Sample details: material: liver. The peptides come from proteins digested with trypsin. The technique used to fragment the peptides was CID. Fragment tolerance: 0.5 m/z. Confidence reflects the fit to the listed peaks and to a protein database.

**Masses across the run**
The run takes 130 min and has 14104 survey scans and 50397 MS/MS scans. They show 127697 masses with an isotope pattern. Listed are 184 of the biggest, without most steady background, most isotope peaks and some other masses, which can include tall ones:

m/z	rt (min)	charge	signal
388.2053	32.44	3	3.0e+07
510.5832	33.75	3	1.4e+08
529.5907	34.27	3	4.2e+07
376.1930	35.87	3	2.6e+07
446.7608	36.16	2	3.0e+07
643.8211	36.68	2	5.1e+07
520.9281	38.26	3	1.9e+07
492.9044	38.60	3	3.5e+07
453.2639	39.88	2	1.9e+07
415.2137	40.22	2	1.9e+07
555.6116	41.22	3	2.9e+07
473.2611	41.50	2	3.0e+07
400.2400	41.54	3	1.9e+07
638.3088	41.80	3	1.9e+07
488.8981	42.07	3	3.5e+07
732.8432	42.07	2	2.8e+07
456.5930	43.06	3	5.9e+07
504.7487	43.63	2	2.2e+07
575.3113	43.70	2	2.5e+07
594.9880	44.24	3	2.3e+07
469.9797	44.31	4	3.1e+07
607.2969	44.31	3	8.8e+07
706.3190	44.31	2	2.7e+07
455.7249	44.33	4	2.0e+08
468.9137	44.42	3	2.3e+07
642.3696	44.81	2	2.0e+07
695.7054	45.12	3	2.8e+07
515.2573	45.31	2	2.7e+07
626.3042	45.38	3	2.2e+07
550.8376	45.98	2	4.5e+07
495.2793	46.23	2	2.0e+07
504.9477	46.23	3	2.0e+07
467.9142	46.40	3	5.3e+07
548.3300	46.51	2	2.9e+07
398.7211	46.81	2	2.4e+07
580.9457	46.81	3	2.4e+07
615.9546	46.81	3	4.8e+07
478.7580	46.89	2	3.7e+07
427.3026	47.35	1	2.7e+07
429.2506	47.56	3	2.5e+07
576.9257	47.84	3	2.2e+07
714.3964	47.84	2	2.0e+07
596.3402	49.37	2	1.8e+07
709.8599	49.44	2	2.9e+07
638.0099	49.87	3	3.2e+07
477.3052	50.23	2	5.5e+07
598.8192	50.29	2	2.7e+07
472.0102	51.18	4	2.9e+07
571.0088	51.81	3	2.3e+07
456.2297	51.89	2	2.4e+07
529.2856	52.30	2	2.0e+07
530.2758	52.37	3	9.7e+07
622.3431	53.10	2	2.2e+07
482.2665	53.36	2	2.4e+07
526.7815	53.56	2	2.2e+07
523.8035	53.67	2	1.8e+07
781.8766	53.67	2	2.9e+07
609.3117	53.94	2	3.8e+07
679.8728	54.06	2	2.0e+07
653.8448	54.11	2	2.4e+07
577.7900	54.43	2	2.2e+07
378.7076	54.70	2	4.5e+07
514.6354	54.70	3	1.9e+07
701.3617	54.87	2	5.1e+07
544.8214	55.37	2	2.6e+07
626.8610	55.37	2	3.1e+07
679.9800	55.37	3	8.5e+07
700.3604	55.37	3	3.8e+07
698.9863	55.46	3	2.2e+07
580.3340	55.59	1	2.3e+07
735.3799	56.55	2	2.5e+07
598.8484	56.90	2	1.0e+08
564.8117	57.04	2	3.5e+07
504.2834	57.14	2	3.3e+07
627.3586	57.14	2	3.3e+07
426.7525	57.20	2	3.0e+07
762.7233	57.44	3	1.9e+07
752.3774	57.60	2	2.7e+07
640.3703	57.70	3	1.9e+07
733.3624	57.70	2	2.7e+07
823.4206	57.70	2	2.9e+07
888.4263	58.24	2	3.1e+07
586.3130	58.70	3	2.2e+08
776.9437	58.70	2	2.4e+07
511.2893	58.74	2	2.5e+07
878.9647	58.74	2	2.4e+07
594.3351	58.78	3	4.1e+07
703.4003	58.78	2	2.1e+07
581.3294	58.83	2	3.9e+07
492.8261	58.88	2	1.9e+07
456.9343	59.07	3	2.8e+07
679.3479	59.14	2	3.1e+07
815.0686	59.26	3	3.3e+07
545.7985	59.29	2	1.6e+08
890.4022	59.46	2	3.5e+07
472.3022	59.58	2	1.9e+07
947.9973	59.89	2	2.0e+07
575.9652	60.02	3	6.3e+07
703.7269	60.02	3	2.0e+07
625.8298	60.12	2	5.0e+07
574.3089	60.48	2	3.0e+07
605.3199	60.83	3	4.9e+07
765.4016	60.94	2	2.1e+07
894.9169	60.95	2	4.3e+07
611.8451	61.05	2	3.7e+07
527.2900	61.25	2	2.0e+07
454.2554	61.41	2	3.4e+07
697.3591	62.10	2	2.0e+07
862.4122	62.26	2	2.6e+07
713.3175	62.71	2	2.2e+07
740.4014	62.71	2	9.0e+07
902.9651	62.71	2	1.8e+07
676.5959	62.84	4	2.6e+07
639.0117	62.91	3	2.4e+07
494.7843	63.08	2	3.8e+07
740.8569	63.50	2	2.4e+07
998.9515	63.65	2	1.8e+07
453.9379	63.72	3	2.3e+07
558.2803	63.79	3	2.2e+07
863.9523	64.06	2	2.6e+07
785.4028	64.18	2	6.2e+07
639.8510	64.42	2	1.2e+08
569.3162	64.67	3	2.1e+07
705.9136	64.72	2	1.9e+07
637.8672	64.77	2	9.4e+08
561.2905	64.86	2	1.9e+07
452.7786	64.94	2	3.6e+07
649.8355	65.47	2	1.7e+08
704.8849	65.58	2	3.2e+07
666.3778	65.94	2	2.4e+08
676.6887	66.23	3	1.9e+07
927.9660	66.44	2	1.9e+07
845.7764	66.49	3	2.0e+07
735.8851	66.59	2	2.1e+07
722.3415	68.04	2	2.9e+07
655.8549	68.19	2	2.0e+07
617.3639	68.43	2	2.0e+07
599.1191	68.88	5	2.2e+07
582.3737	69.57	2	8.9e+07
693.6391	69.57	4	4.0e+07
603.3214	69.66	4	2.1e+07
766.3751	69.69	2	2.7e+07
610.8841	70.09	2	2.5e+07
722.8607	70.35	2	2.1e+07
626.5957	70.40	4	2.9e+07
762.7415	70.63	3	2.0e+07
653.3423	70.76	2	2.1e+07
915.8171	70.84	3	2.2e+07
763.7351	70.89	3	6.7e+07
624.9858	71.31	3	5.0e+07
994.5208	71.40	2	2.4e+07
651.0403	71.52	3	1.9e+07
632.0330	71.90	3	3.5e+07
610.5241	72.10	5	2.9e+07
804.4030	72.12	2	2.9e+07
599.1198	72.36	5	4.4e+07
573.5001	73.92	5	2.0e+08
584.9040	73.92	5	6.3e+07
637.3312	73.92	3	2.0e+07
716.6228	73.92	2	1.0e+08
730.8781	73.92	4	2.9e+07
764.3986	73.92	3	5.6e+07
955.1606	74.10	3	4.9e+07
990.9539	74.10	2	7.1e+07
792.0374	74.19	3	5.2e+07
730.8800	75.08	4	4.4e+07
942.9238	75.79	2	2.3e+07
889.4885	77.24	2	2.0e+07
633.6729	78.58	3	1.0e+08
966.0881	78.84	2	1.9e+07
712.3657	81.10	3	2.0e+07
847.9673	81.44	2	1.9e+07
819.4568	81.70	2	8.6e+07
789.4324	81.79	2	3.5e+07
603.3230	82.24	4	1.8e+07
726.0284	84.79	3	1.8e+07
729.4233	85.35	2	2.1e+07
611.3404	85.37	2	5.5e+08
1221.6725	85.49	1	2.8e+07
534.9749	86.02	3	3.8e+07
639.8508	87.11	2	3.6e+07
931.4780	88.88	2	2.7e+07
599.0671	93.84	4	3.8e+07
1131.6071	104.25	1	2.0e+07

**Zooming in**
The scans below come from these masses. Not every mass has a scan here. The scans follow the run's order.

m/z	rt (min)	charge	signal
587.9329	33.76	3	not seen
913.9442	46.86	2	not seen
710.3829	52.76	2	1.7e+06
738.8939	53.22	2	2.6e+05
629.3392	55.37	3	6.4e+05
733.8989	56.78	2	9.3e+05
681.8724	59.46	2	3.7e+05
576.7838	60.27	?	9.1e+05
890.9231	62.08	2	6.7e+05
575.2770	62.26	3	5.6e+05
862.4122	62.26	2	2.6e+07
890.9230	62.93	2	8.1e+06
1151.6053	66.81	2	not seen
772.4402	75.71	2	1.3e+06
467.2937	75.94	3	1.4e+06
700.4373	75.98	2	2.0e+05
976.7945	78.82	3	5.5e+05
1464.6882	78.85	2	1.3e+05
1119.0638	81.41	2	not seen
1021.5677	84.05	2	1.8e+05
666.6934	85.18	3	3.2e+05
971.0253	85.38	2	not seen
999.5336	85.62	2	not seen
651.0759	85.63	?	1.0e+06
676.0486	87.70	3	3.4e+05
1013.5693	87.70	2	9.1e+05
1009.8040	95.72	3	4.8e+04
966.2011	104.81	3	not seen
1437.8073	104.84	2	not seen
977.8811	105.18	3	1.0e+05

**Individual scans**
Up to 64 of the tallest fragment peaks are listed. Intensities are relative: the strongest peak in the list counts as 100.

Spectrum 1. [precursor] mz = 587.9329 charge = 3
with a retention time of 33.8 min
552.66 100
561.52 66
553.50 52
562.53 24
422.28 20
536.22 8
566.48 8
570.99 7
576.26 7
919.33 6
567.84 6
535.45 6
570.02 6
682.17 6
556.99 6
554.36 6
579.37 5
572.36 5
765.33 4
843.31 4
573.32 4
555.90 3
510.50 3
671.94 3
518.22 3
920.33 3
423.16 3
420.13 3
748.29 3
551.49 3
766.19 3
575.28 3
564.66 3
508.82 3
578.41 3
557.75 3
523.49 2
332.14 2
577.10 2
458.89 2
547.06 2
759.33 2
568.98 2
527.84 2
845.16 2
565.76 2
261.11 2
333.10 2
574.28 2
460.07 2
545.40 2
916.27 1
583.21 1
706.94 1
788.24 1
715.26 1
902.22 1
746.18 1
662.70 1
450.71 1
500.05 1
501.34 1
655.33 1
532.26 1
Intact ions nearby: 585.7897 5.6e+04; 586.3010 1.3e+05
Peak annotations: 420.13 y4 | 422.28 y7^2 | 508.82 b8^2 | 572.36 y10^2 | 671.94 b10^2 | 748.29 b5 | 843.31 y7 | 919.33 b7 | 920.33 b7 13C
Candidate peptides: {"(+57.02)-RFEEEGNPYYSSAR": "low, 55%", "RFEEE(+57.02)GNPYYSSAR": "very low, 5%"}

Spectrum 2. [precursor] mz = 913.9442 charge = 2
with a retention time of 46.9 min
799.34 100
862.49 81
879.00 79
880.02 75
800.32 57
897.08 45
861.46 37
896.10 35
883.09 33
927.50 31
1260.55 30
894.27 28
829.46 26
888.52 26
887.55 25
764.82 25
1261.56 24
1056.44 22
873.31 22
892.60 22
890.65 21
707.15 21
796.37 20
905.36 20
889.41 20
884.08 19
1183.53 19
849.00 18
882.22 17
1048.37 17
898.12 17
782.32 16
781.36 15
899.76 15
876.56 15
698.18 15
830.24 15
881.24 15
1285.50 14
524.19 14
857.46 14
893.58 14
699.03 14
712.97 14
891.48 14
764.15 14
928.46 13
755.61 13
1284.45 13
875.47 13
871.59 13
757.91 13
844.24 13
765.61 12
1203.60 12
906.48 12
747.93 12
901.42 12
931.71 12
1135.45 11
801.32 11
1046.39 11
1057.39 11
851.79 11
Peak annotations: 524.19 y4 | 781.36 y6 | 857.46 y14^2 | 1046.39 b9 | 1183.53 y10 | 1284.45 y11
Candidate peptides: {"LWDQTSSEVKEVYDK": "high, 99%"}

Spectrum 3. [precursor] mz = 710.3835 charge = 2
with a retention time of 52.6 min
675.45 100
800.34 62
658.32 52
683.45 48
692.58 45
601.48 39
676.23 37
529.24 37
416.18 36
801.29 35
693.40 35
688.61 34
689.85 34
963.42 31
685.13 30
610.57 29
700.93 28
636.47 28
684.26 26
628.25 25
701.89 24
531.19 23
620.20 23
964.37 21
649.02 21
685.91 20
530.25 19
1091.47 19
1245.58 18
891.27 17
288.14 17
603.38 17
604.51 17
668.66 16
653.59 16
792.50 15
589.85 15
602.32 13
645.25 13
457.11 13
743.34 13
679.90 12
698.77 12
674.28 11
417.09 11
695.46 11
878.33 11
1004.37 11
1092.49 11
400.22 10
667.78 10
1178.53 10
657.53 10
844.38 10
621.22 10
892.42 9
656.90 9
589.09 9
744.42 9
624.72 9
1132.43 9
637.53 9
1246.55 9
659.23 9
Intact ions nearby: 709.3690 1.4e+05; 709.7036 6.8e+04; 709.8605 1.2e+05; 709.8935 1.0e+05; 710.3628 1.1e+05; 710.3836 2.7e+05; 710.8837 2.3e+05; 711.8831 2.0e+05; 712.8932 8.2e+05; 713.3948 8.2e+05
Peak annotations: 288.14 y2 | 416.18 y3 | 417.09 y3 13C | 457.11 b4 | 529.24 y4 | 620.20 b5 | 621.22 b5 13C | 628.25 y5 | 743.34 y6 | 800.34 y7 | 801.29 y7 13C | 891.27 b8 | 892.42 b8 13C | 963.42 y8 | 964.37 y8 13C | 1004.37 b9 | 1091.47 y9 | 1092.49 y9 13C | 1132.43 b10 | 1245.58 b11 | 1246.55 b11 13C
Candidate peptides: {"LSQQYGDVLQIR": "high, 99%"}

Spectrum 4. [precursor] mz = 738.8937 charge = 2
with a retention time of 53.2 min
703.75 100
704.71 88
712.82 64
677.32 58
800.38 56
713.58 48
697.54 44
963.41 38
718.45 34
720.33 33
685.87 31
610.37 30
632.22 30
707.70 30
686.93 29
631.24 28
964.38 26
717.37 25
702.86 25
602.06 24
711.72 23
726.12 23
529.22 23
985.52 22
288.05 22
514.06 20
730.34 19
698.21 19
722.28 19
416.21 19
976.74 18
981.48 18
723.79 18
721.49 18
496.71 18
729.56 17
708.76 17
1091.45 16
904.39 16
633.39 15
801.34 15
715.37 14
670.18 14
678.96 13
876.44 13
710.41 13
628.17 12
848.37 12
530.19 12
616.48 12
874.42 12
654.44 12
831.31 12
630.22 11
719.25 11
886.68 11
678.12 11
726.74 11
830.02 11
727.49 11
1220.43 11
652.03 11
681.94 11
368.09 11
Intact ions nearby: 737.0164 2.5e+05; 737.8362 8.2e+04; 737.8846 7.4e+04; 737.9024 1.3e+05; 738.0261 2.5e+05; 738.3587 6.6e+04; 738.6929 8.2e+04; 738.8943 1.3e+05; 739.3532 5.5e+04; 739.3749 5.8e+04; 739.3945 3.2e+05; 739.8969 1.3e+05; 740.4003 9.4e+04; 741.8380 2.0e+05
Relative to scan 3, this peptide measures about 57.02 Da heavier. Recurring here: scan 3's y2, y3, y4, y5, y7, y8 and y9. Moved by the same mass: that scan's b4 to 514.06, b5 to 677.32.
Peak annotations: 288.05 y2 | 368.09 b3-H2O | 416.21 y3 | 514.06 b4 | 529.22 y4 | 610.37 y10^2 or y5-H2O | 628.17 y5 | 677.32 b5 | 678.12 b5 13C | 800.38 y7 | 801.34 y7 13C | 831.31 b7-H2O | 963.41 y8 | 964.38 y8 13C | 1091.45 y9
Candidate peptides: {"(+57.02)-LSQQYGDVLQIR": "low, 60%"}

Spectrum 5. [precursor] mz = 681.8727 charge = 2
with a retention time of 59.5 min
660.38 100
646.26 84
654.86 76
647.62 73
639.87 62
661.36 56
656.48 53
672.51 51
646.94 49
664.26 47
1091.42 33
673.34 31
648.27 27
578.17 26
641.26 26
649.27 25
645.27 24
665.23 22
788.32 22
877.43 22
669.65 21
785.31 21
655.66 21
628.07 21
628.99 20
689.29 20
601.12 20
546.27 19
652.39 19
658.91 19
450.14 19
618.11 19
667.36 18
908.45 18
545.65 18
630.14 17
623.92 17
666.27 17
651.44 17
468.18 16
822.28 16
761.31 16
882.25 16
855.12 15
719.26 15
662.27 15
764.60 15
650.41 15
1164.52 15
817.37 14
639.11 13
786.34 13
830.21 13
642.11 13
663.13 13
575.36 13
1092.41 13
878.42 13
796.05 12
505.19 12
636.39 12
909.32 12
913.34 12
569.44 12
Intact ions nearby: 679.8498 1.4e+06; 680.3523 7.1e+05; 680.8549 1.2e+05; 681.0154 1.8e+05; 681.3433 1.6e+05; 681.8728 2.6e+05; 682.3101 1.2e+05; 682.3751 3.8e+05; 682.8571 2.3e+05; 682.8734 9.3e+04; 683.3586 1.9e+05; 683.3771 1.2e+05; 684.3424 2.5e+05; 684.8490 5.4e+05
Peak annotations: 450.14 y3 | 468.18 b4-H2O | 546.27 y9^2 | 578.17 y4 | 601.12 b5 | 672.51 prec-H2O^2 | 785.31 b7 | 786.34 b7 13C | 877.43 y7 | 878.42 y7 13C | 913.34 b8 | 1091.42 y9 | 1092.41 y9 13C
Candidate peptides: {"(+57.02)-TLTIDAIQFQR": "very low, 35%"}

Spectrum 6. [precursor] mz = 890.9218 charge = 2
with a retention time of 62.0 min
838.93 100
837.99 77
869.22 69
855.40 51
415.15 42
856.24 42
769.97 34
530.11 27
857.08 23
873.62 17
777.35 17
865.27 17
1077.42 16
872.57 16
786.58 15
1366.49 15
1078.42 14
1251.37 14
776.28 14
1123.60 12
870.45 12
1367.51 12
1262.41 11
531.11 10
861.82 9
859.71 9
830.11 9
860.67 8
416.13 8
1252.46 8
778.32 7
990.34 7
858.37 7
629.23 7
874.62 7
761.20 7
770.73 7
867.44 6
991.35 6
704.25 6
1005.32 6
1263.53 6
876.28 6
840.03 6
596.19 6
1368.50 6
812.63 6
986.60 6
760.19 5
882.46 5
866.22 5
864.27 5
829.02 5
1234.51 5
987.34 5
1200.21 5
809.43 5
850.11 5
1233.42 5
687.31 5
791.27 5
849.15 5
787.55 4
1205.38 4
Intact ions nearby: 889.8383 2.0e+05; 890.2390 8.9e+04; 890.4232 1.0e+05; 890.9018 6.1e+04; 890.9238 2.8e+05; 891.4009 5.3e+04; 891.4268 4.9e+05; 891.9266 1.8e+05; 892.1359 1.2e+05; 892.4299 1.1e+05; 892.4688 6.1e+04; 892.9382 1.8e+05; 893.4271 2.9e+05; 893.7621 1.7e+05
Peak annotations: no assignments
Candidate peptides: unassigned

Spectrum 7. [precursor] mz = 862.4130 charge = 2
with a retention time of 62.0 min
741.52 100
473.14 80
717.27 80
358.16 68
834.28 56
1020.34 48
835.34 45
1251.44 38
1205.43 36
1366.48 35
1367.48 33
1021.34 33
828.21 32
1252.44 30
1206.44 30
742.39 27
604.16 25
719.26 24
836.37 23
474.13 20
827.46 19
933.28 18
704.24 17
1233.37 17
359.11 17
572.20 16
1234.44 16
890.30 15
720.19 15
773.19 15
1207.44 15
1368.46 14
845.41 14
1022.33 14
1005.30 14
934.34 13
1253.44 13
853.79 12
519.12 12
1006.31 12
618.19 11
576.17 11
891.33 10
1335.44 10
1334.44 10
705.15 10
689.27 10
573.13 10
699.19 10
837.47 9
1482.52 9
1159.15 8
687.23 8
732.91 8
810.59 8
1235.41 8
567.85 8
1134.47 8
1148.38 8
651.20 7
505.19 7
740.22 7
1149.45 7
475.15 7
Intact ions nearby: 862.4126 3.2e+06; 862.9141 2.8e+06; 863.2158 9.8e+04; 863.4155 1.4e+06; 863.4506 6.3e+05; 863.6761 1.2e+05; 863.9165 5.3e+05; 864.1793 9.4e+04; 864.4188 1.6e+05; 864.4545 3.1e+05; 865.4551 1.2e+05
Peak annotations: 358.16 y3 | 359.11 y3 13C | 473.14 y4 | 474.13 y4 13C | 519.12 b4 | 572.20 y5 | 576.17 b5 | 687.23 b6-NH3 | 704.24 b6 | 705.15 b6 13C | 719.26 y6 | 741.52 y13^2 | 773.19 b7-H2O | 834.28 y7 | 890.30 b8 | 891.33 b8 13C | 933.28 y8 | 934.34 y8 13C | 1005.30 b9 | 1020.34 y9 | 1021.34 y9 13C | 1134.47 b10-H2O | 1148.38 y10 | 1205.43 y11 | 1206.44 y11 13C | 1233.37 b11-H2O | 1251.44 b11 | 1252.44 b11 13C | 1334.44 y12 | 1335.44 y12 13C | 1366.48 b12 | 1367.48 b12 13C
Candidate peptides: {"IEFEGQSVDFVDPNK": "high, 99%"}

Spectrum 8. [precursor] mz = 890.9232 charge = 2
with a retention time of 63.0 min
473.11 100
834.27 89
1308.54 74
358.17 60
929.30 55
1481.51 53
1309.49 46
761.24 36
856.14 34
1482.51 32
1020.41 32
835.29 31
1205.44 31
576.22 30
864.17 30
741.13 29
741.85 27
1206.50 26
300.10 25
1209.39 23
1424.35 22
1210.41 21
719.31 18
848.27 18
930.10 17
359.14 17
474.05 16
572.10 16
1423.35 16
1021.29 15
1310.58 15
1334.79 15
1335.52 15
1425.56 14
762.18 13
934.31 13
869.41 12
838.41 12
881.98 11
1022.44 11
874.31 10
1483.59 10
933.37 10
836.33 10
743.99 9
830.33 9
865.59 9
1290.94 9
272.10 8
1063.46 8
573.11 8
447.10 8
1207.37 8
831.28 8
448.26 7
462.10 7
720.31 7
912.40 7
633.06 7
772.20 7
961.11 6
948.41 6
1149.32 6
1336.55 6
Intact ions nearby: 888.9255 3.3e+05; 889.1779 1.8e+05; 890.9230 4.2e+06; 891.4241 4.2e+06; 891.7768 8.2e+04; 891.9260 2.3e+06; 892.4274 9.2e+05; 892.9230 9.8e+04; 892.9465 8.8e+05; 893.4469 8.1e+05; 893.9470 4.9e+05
Compared with scan 7, the neutral mass is about 57.02 Da heavier. Shared peaks include that scan's y3, y4, y5, y6, y7, y8, y9 and y11. Shifted by that mass: scan 7's b4 to 576.22, b5 to 633.06, b6 to 761.24, b11 to 1308.54.
Peak annotations: 272.10 a2 | 300.10 b2 | 358.17 y3 | 359.14 y3 13C | 447.10 b3 | 473.11 y4 | 474.05 y4 13C | 572.10 y5 | 576.22 b4 | 633.06 b5 | 719.31 y6 | 720.31 y6 13C | 761.24 b6 | 762.18 b6 13C | 830.33 b7-H2O | 834.27 y7 | 835.29 y7 13C | 848.27 b7 | 881.98 prec-H2O^2 | 929.30 b8-H2O | 930.10 b8-H2O 13C | 933.37 y8 | 1020.41 y9 | 1021.29 y9 13C | 1205.44 y11 | 1206.50 y11 13C | 1209.39 b10 | 1210.41 b10 13C | 1308.54 b11 | 1309.49 b11 13C | 1481.51 y13 | 1482.51 y13 13C
Candidate peptides: {"(+57.02)-IEFEGQSVDFVDPNK": "medium, 70%"}

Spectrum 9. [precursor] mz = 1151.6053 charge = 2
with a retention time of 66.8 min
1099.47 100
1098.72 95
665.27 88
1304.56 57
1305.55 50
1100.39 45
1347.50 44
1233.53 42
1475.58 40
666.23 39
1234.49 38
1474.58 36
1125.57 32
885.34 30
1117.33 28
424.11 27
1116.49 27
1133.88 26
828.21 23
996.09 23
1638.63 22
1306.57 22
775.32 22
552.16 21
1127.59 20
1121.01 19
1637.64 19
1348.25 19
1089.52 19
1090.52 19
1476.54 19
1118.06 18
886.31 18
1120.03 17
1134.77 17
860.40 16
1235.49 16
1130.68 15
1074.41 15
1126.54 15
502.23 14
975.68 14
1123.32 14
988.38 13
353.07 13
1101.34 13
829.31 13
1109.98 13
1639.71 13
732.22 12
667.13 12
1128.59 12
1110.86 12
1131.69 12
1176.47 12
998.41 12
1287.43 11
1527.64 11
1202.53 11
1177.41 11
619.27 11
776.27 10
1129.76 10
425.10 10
Peak annotations: 353.07 b4 | 424.11 b5 | 425.10 b5 13C | 502.23 y4 | 552.16 b6 | 665.27 b7 | 666.23 b7 13C | 775.32 y7 | 776.27 y7 13C | 828.21 b8 | 829.31 b8 13C | 885.34 b9 | 886.31 b9 13C | 975.68 y19^2 | 988.38 y9 | 998.41 b10 | 1089.52 y10 | 1176.47 y11 | 1177.41 y11 13C | 1233.53 y12 | 1234.49 y12 13C | 1304.56 y13 | 1305.55 y13 13C | 1474.58 y15 | 1475.58 y15 13C | 1527.64 b16 | 1637.64 y16 | 1638.63 y16 13C
Candidate peptides: {"(-17.03)-QAGIAQLYGIAGSTNVTGDQVKK": "high, 99%"}

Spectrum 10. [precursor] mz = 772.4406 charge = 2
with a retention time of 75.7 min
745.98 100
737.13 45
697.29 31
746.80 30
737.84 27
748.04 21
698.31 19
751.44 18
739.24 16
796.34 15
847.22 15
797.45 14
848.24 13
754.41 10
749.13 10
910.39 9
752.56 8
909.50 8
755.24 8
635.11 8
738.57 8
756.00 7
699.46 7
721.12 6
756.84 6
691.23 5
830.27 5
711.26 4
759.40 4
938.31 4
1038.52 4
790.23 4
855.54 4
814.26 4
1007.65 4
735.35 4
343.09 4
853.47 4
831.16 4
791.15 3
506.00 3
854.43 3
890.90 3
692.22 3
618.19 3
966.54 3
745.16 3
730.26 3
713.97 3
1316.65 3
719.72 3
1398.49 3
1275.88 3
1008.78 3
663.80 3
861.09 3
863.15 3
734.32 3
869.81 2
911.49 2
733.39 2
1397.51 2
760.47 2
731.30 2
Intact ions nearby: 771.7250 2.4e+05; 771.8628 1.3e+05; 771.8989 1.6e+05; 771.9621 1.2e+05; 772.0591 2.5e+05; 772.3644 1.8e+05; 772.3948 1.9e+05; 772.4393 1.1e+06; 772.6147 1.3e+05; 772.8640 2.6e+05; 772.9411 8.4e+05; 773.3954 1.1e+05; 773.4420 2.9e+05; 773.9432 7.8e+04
Peak annotations: 343.09 b3 | 506.00 b4 | 635.11 b5 | 697.29 y6 | 730.26 b6-H2O | 796.34 y7 | 847.22 b7 | 909.50 y8 | 1038.52 y9 | 1316.65 y11 | 1397.51 b12
Candidate peptides: {"(+57.02)-GIDYEIVPINLIK": "medium, 70%"}

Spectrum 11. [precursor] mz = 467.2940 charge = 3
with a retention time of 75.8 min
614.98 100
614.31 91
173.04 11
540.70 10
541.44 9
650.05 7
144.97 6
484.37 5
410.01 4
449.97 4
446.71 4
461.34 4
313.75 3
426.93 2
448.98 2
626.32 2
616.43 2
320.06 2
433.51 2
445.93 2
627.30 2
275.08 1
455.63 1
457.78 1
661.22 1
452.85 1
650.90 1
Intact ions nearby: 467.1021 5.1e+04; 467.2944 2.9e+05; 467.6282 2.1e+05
Peak annotations: 144.97 a2 | 173.04 b2 | 313.75 y5^2 | 320.06 b3 | 410.01 y10^3 | 426.93 y7^2 | 461.34 prec-H2O^3 | 614.31 y10^2 | 626.32 y5 | 650.05 y11^2
Candidate peptides: {"TAFLDLLPLIRK": "high, 99%"}

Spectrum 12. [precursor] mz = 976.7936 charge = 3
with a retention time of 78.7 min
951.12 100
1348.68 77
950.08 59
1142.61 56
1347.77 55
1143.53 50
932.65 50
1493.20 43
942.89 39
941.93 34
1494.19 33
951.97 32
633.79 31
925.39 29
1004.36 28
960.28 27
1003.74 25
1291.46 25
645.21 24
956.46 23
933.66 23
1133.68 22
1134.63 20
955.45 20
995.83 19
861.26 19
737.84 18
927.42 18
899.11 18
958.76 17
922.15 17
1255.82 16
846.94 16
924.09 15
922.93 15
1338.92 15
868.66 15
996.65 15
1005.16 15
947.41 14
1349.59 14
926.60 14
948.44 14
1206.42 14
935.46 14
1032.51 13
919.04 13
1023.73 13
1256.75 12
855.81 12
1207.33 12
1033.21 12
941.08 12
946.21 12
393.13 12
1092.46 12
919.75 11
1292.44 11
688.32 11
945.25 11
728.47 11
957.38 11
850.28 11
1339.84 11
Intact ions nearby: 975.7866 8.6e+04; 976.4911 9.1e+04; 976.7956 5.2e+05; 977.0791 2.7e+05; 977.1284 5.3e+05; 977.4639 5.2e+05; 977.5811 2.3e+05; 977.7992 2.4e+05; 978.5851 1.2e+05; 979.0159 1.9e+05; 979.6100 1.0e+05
Peak annotations: 645.21 y6 | 688.32 b14^2 | 737.84 b15^2 | 868.66 b17^2 | 919.04 b18^2 | 947.41 b19^2 | 1004.36 b20^2 | 1023.73 b21-H2O^2 | 1032.51 b21^2 | 1092.46 y11 | 1133.68 b23-H2O^2 | 1142.61 b23^2 | 1255.82 b25^2 | 1291.46 b26^2 | 1347.77 b27^2
Candidate peptides: {"GYSFGHPSSVAGEVVFNTGLGGYPEALTD": "low, 45%", "GYSFGHPSSVAGEVVFNTGLGGYPEAITD": "low, 45%"}

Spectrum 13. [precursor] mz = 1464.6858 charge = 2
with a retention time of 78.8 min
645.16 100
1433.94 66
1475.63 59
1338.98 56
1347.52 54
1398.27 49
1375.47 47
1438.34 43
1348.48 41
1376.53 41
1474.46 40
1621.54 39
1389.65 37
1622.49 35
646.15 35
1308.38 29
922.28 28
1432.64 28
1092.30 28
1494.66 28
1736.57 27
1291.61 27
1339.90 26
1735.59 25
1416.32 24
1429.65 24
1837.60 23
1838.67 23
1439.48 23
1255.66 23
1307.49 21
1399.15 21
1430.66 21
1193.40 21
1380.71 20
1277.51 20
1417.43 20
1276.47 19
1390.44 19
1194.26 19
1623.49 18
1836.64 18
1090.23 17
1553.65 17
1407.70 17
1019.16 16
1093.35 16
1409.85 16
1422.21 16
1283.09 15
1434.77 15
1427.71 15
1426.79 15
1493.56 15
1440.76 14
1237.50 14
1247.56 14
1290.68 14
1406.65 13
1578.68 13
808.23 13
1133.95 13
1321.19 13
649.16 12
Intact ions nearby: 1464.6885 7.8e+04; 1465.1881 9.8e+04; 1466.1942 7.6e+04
Peak annotations: 645.16 y6 | 646.15 y6 13C | 649.16 b6 | 808.23 y7 | 922.28 y9 | 1019.16 b10 | 1090.23 b11 | 1092.30 y11 | 1093.35 y11 13C | 1193.40 y12 | 1194.26 y12 13C | 1237.50 y25^2 | 1276.47 b13 | 1307.49 y13 | 1347.52 b27^2 | 1375.47 b14 | 1376.53 b14 13C | 1398.27 b28^2 | 1474.46 b15 | 1553.65 y15 | 1621.54 b16 | 1622.49 b16 13C | 1735.59 b17 | 1736.57 b17 13C | 1836.64 b18 | 1837.60 b18 13C | 1838.67 y18
Candidate peptides: {"GYSFGHPSSVAGEVVFNTGLGGYPEALTD": "low, 50%", "GYSFGHPSSVAGEVVFNTGLGGYPEAITD": "low, 50%"}

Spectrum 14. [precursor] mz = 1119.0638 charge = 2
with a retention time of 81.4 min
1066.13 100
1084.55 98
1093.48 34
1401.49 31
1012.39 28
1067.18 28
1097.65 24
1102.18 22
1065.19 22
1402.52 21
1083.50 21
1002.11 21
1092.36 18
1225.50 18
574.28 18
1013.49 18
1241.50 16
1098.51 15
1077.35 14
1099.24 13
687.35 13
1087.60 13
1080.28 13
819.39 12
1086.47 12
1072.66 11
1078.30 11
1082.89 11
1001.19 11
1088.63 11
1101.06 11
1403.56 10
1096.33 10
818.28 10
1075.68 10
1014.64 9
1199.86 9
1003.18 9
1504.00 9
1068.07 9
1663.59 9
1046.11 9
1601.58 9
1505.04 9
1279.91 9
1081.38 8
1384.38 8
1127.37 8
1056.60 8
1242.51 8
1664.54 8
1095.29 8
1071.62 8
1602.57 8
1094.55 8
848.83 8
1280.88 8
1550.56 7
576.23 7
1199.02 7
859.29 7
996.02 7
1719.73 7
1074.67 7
Peak annotations: 574.28 y5 | 687.35 y6 | 818.28 b7-H2O | 996.02 y17^2 | 1012.39 y9 | 1013.49 y9 13C | 1092.36 b9-H2O | 1093.48 b9-NH3 | 1094.55 b9-NH3 13C | 1127.37 y10 | 1225.50 b10 | 1241.50 y11 | 1242.51 y11 13C | 1401.49 y12 | 1402.52 y12 13C | 1550.56 b13 | 1601.58 y14 | 1602.57 y14 13C | 1663.59 b14 | 1664.54 b14 13C
Candidate peptides: {"VFFIESIC(+57.02)NDPDIIAENIK": "fairly high, 90%"}

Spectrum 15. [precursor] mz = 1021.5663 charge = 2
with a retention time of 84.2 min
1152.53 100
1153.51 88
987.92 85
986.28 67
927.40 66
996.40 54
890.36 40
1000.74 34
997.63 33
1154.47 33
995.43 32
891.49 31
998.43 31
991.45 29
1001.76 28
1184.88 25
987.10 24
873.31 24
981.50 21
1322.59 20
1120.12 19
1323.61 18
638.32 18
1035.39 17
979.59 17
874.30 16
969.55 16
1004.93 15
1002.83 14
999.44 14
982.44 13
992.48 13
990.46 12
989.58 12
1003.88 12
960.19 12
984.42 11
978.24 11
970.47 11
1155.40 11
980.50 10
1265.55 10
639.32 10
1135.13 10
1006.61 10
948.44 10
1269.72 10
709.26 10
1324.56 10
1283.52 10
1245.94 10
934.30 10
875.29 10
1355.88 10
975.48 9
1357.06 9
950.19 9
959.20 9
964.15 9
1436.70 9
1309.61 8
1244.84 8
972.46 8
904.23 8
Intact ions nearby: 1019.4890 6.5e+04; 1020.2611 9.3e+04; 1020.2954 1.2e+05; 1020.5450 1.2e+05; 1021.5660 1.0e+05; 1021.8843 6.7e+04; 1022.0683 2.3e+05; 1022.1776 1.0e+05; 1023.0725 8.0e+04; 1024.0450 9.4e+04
Peak annotations: 638.32 y6 | 709.26 y7 | 873.31 b8-NH3 | 874.30 b8-NH3 13C | 890.36 b8 | 1152.53 y11 | 1153.51 y11 13C | 1265.55 y12 | 1322.59 y13 | 1323.61 y13 13C
Candidate peptides: {"M(+15.99)VNVFLGIPFAQAPVGPLR": "fairly high, 90%"}

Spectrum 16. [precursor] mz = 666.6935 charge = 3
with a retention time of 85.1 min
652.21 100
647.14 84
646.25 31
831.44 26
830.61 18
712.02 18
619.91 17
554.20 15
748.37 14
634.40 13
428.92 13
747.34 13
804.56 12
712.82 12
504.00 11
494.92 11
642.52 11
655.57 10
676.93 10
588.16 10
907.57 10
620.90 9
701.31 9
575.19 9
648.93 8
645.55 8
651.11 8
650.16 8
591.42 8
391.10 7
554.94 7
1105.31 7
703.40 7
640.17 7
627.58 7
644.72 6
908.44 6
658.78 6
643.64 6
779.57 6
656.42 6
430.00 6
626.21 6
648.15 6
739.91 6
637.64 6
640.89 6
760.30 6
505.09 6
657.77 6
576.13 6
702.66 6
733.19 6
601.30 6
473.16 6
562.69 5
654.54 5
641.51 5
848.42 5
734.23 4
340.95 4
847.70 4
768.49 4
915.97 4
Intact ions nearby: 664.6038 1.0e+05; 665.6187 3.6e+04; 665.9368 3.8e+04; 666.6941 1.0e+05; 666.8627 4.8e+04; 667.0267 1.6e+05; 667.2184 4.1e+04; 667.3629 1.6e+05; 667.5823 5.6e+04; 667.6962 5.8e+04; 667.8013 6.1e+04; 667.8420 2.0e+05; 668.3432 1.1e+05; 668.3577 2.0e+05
Peak annotations: 391.10 y3 | 504.00 y4 | 575.19 y5 | 591.42 y10^2 | 619.91 y11^2 | 646.25 y6 | 647.14 b6 | 648.15 b6 13C | 676.93 b12^2 | 712.02 y13^2 | 748.37 b14^2 | 760.30 b7 | 768.49 y14^2 | 804.56 b15^2 | 907.57 y16^2
Candidate peptides: {"ALDYLAIGVH(+57.02)ELAAISER": "low, 45%", "ALDYLAIGVHE(+57.02)LAAISER": "very low, 25%"}

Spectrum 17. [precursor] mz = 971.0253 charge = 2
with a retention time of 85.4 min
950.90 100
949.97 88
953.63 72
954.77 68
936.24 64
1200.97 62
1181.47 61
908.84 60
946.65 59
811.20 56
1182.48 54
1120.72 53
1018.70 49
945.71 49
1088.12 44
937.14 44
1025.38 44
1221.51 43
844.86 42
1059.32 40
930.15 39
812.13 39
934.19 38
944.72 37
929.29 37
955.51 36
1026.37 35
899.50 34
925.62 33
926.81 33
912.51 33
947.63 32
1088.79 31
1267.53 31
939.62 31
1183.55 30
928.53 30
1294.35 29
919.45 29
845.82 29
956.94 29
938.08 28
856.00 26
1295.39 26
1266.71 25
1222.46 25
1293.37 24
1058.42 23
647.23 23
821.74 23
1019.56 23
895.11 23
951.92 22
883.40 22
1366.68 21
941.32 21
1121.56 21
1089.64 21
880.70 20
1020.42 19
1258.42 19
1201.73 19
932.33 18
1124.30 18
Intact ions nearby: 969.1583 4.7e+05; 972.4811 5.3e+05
Peak annotations: 647.23 b6 | 1025.38 y9 | 1026.37 y9 13C | 1124.30 y10 | 1181.47 y11 | 1294.35 y12 | 1295.39 y12 13C | 1366.68 b13
Candidate peptides: {"ALDYLAIGVHELAAISER": "fairly high, 90%"}

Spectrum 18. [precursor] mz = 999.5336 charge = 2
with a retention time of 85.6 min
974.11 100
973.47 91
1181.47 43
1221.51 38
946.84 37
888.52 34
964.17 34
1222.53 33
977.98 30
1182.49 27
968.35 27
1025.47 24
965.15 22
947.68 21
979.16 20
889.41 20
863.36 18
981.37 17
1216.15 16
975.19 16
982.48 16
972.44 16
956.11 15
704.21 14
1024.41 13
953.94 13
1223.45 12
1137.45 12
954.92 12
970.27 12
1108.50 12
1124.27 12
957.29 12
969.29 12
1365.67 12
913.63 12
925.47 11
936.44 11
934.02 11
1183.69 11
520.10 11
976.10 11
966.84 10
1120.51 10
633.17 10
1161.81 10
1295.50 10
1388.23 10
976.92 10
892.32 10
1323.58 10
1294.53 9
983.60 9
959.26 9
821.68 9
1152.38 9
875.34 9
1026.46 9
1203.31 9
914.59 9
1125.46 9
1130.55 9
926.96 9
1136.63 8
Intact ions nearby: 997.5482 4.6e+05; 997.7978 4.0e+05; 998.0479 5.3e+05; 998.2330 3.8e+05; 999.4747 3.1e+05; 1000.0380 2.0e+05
Peak annotations: 520.10 b4 | 633.17 b5 | 704.21 b6 | 821.68 y15^2 | 888.52 y8 | 889.41 y8 13C | 973.47 b9 | 1025.47 y9 | 1026.46 y9 13C | 1181.47 y11 | 1182.49 y11 13C | 1221.51 b11-H2O | 1222.53 b11-H2O 13C | 1294.53 y12 | 1365.67 y13
Candidate peptides: {"(+57.02)-ALDYLAIGVHELAAISER": "very low, 35%"}

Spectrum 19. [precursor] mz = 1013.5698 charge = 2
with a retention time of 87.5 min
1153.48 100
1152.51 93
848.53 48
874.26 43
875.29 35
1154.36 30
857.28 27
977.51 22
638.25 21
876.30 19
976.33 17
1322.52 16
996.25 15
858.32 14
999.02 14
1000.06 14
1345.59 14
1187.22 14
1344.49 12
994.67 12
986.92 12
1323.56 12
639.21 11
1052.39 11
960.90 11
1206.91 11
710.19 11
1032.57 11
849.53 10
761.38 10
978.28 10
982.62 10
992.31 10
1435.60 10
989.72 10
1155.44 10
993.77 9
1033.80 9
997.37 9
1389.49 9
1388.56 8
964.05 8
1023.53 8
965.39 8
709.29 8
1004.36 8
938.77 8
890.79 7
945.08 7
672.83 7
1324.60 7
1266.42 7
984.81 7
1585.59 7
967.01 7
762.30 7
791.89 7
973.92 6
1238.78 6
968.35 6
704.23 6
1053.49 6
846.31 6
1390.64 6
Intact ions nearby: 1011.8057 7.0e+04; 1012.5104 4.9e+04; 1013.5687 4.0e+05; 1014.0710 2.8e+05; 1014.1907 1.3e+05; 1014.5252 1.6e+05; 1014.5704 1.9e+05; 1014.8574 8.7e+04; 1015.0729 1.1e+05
Compared with scan 15, the neutral mass is about 15.99 Da lighter. Shared peaks include scan 15's y6, y7, y11 and y13. Shifted by that mass: scan 15's b8 to 874.26.
Peak annotations: 638.25 y6 | 639.21 y6 13C | 704.23 b6 | 709.29 y7 | 761.38 b7 | 762.30 b7 13C | 791.89 y15^2 | 846.31 a8 | 857.28 b8-NH3 | 858.32 b8-NH3 13C | 874.26 b8 | 1004.36 prec-H2O^2 | 1152.51 y11 | 1322.52 y13 | 1323.56 y13 13C | 1388.56 b13 | 1389.49 b13 13C | 1435.60 y14
Candidate peptides: {"MVNVFLGIPFAQAPVGPLR": "fairly high, 90%"}

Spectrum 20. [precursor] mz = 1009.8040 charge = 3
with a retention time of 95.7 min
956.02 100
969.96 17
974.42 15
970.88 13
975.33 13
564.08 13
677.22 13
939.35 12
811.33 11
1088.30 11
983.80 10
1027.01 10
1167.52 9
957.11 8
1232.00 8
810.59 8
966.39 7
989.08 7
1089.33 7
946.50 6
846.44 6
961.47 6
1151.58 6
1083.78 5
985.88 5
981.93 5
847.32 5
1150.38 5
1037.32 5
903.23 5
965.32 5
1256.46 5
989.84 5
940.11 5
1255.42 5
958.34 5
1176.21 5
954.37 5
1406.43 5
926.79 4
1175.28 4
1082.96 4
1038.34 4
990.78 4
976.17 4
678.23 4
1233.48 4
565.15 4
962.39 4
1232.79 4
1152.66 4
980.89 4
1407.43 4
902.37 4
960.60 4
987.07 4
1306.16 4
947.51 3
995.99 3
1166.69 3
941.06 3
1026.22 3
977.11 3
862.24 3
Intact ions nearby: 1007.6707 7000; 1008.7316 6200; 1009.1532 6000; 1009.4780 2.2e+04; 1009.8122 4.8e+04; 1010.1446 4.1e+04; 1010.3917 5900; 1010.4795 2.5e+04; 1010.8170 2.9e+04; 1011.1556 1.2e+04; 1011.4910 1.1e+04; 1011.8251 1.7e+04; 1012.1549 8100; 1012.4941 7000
Peak annotations: 564.08 y4 | 565.15 y4 13C | 677.22 y5 | 678.23 y5 13C | 811.33 y13^2 | 846.44 y14^2 | 862.24 b8 | 939.35 b17^2 | 969.96 y16^2 | 1037.32 y8 | 1082.96 y18^2 | 1088.30 b10 | 1089.33 b10 13C | 1150.38 y9 | 1232.00 b22^2 | 1406.43 b13 | 1407.43 b13 13C
Candidate peptides: {"GSPC(+57.02)DPTFILSC(+57.02)APC(+57.02)NVIC(+57.02)SIIFQNR selected as M+1": "medium, 75%", "GSPC(+57.02)DPTFILSC(+57.02)APC(+57.02)NVIC(+57.02)SIIFQDR": "very low, 15%"}

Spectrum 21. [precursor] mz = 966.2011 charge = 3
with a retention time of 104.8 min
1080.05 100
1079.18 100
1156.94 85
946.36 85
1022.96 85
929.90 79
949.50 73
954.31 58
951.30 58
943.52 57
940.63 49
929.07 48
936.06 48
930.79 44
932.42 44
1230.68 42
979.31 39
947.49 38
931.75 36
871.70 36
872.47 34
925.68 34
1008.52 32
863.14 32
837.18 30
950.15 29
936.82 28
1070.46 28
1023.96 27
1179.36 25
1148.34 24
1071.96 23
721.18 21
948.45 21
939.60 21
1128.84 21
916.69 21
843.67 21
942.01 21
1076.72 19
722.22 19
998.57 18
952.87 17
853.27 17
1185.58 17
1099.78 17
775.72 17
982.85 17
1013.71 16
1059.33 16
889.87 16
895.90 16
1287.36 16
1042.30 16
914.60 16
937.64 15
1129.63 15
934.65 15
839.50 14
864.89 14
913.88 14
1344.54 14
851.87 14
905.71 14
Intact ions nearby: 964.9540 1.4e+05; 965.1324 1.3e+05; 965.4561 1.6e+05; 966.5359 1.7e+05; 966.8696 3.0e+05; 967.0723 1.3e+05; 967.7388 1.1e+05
Peak annotations: 929.90 y19^2 | 940.63 b9 | 979.31 y20^2 | 1022.96 y21^2 | 1079.18 y22^2 | 1128.84 y23^2 | 1179.36 y24^2 | 1344.54 b13
Candidate peptides: {"LPDLTTVISVDAPLPGTLLLDDIVAAGGK, carrying a sodium ion in place of a proton (+21.982 Da) at an undetermined site": "very low, 25%"}

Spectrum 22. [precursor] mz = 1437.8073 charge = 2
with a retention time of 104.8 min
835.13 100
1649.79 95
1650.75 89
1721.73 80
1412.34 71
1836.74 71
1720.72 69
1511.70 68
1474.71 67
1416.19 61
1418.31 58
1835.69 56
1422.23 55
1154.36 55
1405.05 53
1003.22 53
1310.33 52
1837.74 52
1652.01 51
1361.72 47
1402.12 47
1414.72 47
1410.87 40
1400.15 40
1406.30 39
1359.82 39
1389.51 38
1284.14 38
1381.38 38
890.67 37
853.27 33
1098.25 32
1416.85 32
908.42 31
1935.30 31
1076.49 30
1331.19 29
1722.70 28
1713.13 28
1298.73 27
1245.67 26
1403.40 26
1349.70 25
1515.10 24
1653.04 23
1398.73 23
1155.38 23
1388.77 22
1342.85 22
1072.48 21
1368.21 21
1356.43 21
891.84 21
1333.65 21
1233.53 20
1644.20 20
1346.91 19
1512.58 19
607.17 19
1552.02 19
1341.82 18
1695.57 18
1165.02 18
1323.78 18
Peak annotations: 853.27 b8 | 1154.36 b11 | 1155.38 b11 13C | 1323.78 y27-H2O^2 | 1381.38 y28^2 | 1649.79 y17 | 1650.75 y17 13C | 1720.72 y18 | 1721.73 y18 13C | 1835.69 y19 | 1836.74 y19 13C
Candidate peptides: {"LPDLTTVISVDAPLPGTLLLDDIVAAGGK": "fairly high, 90%"}

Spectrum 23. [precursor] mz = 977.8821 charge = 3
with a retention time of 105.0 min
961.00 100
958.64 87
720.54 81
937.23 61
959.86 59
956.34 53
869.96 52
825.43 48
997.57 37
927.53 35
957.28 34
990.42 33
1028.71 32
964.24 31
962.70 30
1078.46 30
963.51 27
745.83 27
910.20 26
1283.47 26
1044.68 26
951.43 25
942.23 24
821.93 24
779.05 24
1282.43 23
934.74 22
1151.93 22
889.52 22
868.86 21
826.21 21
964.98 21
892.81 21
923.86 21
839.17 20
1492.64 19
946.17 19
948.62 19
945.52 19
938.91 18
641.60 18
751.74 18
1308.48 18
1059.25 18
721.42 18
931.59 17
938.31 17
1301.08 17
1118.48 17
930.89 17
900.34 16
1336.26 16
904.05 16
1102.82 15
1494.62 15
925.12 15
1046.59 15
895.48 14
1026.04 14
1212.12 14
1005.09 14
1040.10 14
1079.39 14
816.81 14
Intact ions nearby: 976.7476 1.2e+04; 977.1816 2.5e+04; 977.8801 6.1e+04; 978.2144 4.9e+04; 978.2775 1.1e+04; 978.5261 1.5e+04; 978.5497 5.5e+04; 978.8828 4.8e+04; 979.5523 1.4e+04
Peak annotations: 720.54 y15^2 | 825.43 y17^2 | 958.64 y10 | 997.57 b9 | 1301.08 b25^2 | 1336.26 b26^2 | 1492.64 b14
Candidate peptides: {"(+57.02)-LPDLTTVISVDAPLPGTLLLDDIVAAGGK": "very low, 30%"}

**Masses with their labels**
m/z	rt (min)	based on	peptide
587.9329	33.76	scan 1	(+57.02)-RFEEEGNPYYSSAR (uncertain)
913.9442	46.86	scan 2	LWDQTSSEVKEVYDK
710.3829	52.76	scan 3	LSQQYGDVLQIR
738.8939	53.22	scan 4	(+57.02)-LSQQYGDVLQIR (uncertain)
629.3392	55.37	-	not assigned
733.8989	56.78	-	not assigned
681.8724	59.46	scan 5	(+57.02)-TLTIDAIQFQR (only a guess)
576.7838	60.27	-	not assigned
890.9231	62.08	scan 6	not assigned
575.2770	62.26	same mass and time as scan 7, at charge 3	IEFEGQSVDFVDPNK
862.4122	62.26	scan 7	IEFEGQSVDFVDPNK
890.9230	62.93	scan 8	(+57.02)-IEFEGQSVDFVDPNK (uncertain)
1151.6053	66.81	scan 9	(-17.03)-QAGIAQLYGIAGSTNVTGDQVKK
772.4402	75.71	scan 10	(+57.02)-GIDYEIVPINLIK (uncertain)
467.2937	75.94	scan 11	TAFLDLLPLIRK
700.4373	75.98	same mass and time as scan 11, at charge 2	TAFLDLLPLIRK
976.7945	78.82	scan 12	GYSFGHPSSVAGEVVFNTGLGGYPEALTD (I or L uncertain)
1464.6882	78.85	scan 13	GYSFGHPSSVAGEVVFNTGLGGYPEALTD (I or L uncertain)
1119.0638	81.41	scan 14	VFFIESIC(+57.02)NDPDIIAENIK
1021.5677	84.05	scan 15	M(+15.99)VNVFLGIPFAQAPVGPLR
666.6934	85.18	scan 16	ALDYLAIGVH(+57.02)ELAAISER (only a guess)
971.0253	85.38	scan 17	ALDYLAIGVHELAAISER
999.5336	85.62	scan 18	(+57.02)-ALDYLAIGVHELAAISER (only a guess)
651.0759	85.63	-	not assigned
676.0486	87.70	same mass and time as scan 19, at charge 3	MVNVFLGIPFAQAPVGPLR
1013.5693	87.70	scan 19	MVNVFLGIPFAQAPVGPLR
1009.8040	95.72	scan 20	GSPC(+57.02)DPTFILSC(+57.02)APC(+57.02)NVIC(+57.02)SIIFQNR selected as M+1 (uncertain)
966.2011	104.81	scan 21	LPDLTTVISVDAPLPGTLLLDDIVAAGGK + a sodium ion in place of a proton (+21.982 Da) (site open) (only a guess)
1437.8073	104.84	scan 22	LPDLTTVISVDAPLPGTLLLDDIVAAGGK
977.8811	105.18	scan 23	(+57.02)-LPDLTTVISVDAPLPGTLLLDDIVAAGGK (only a guess)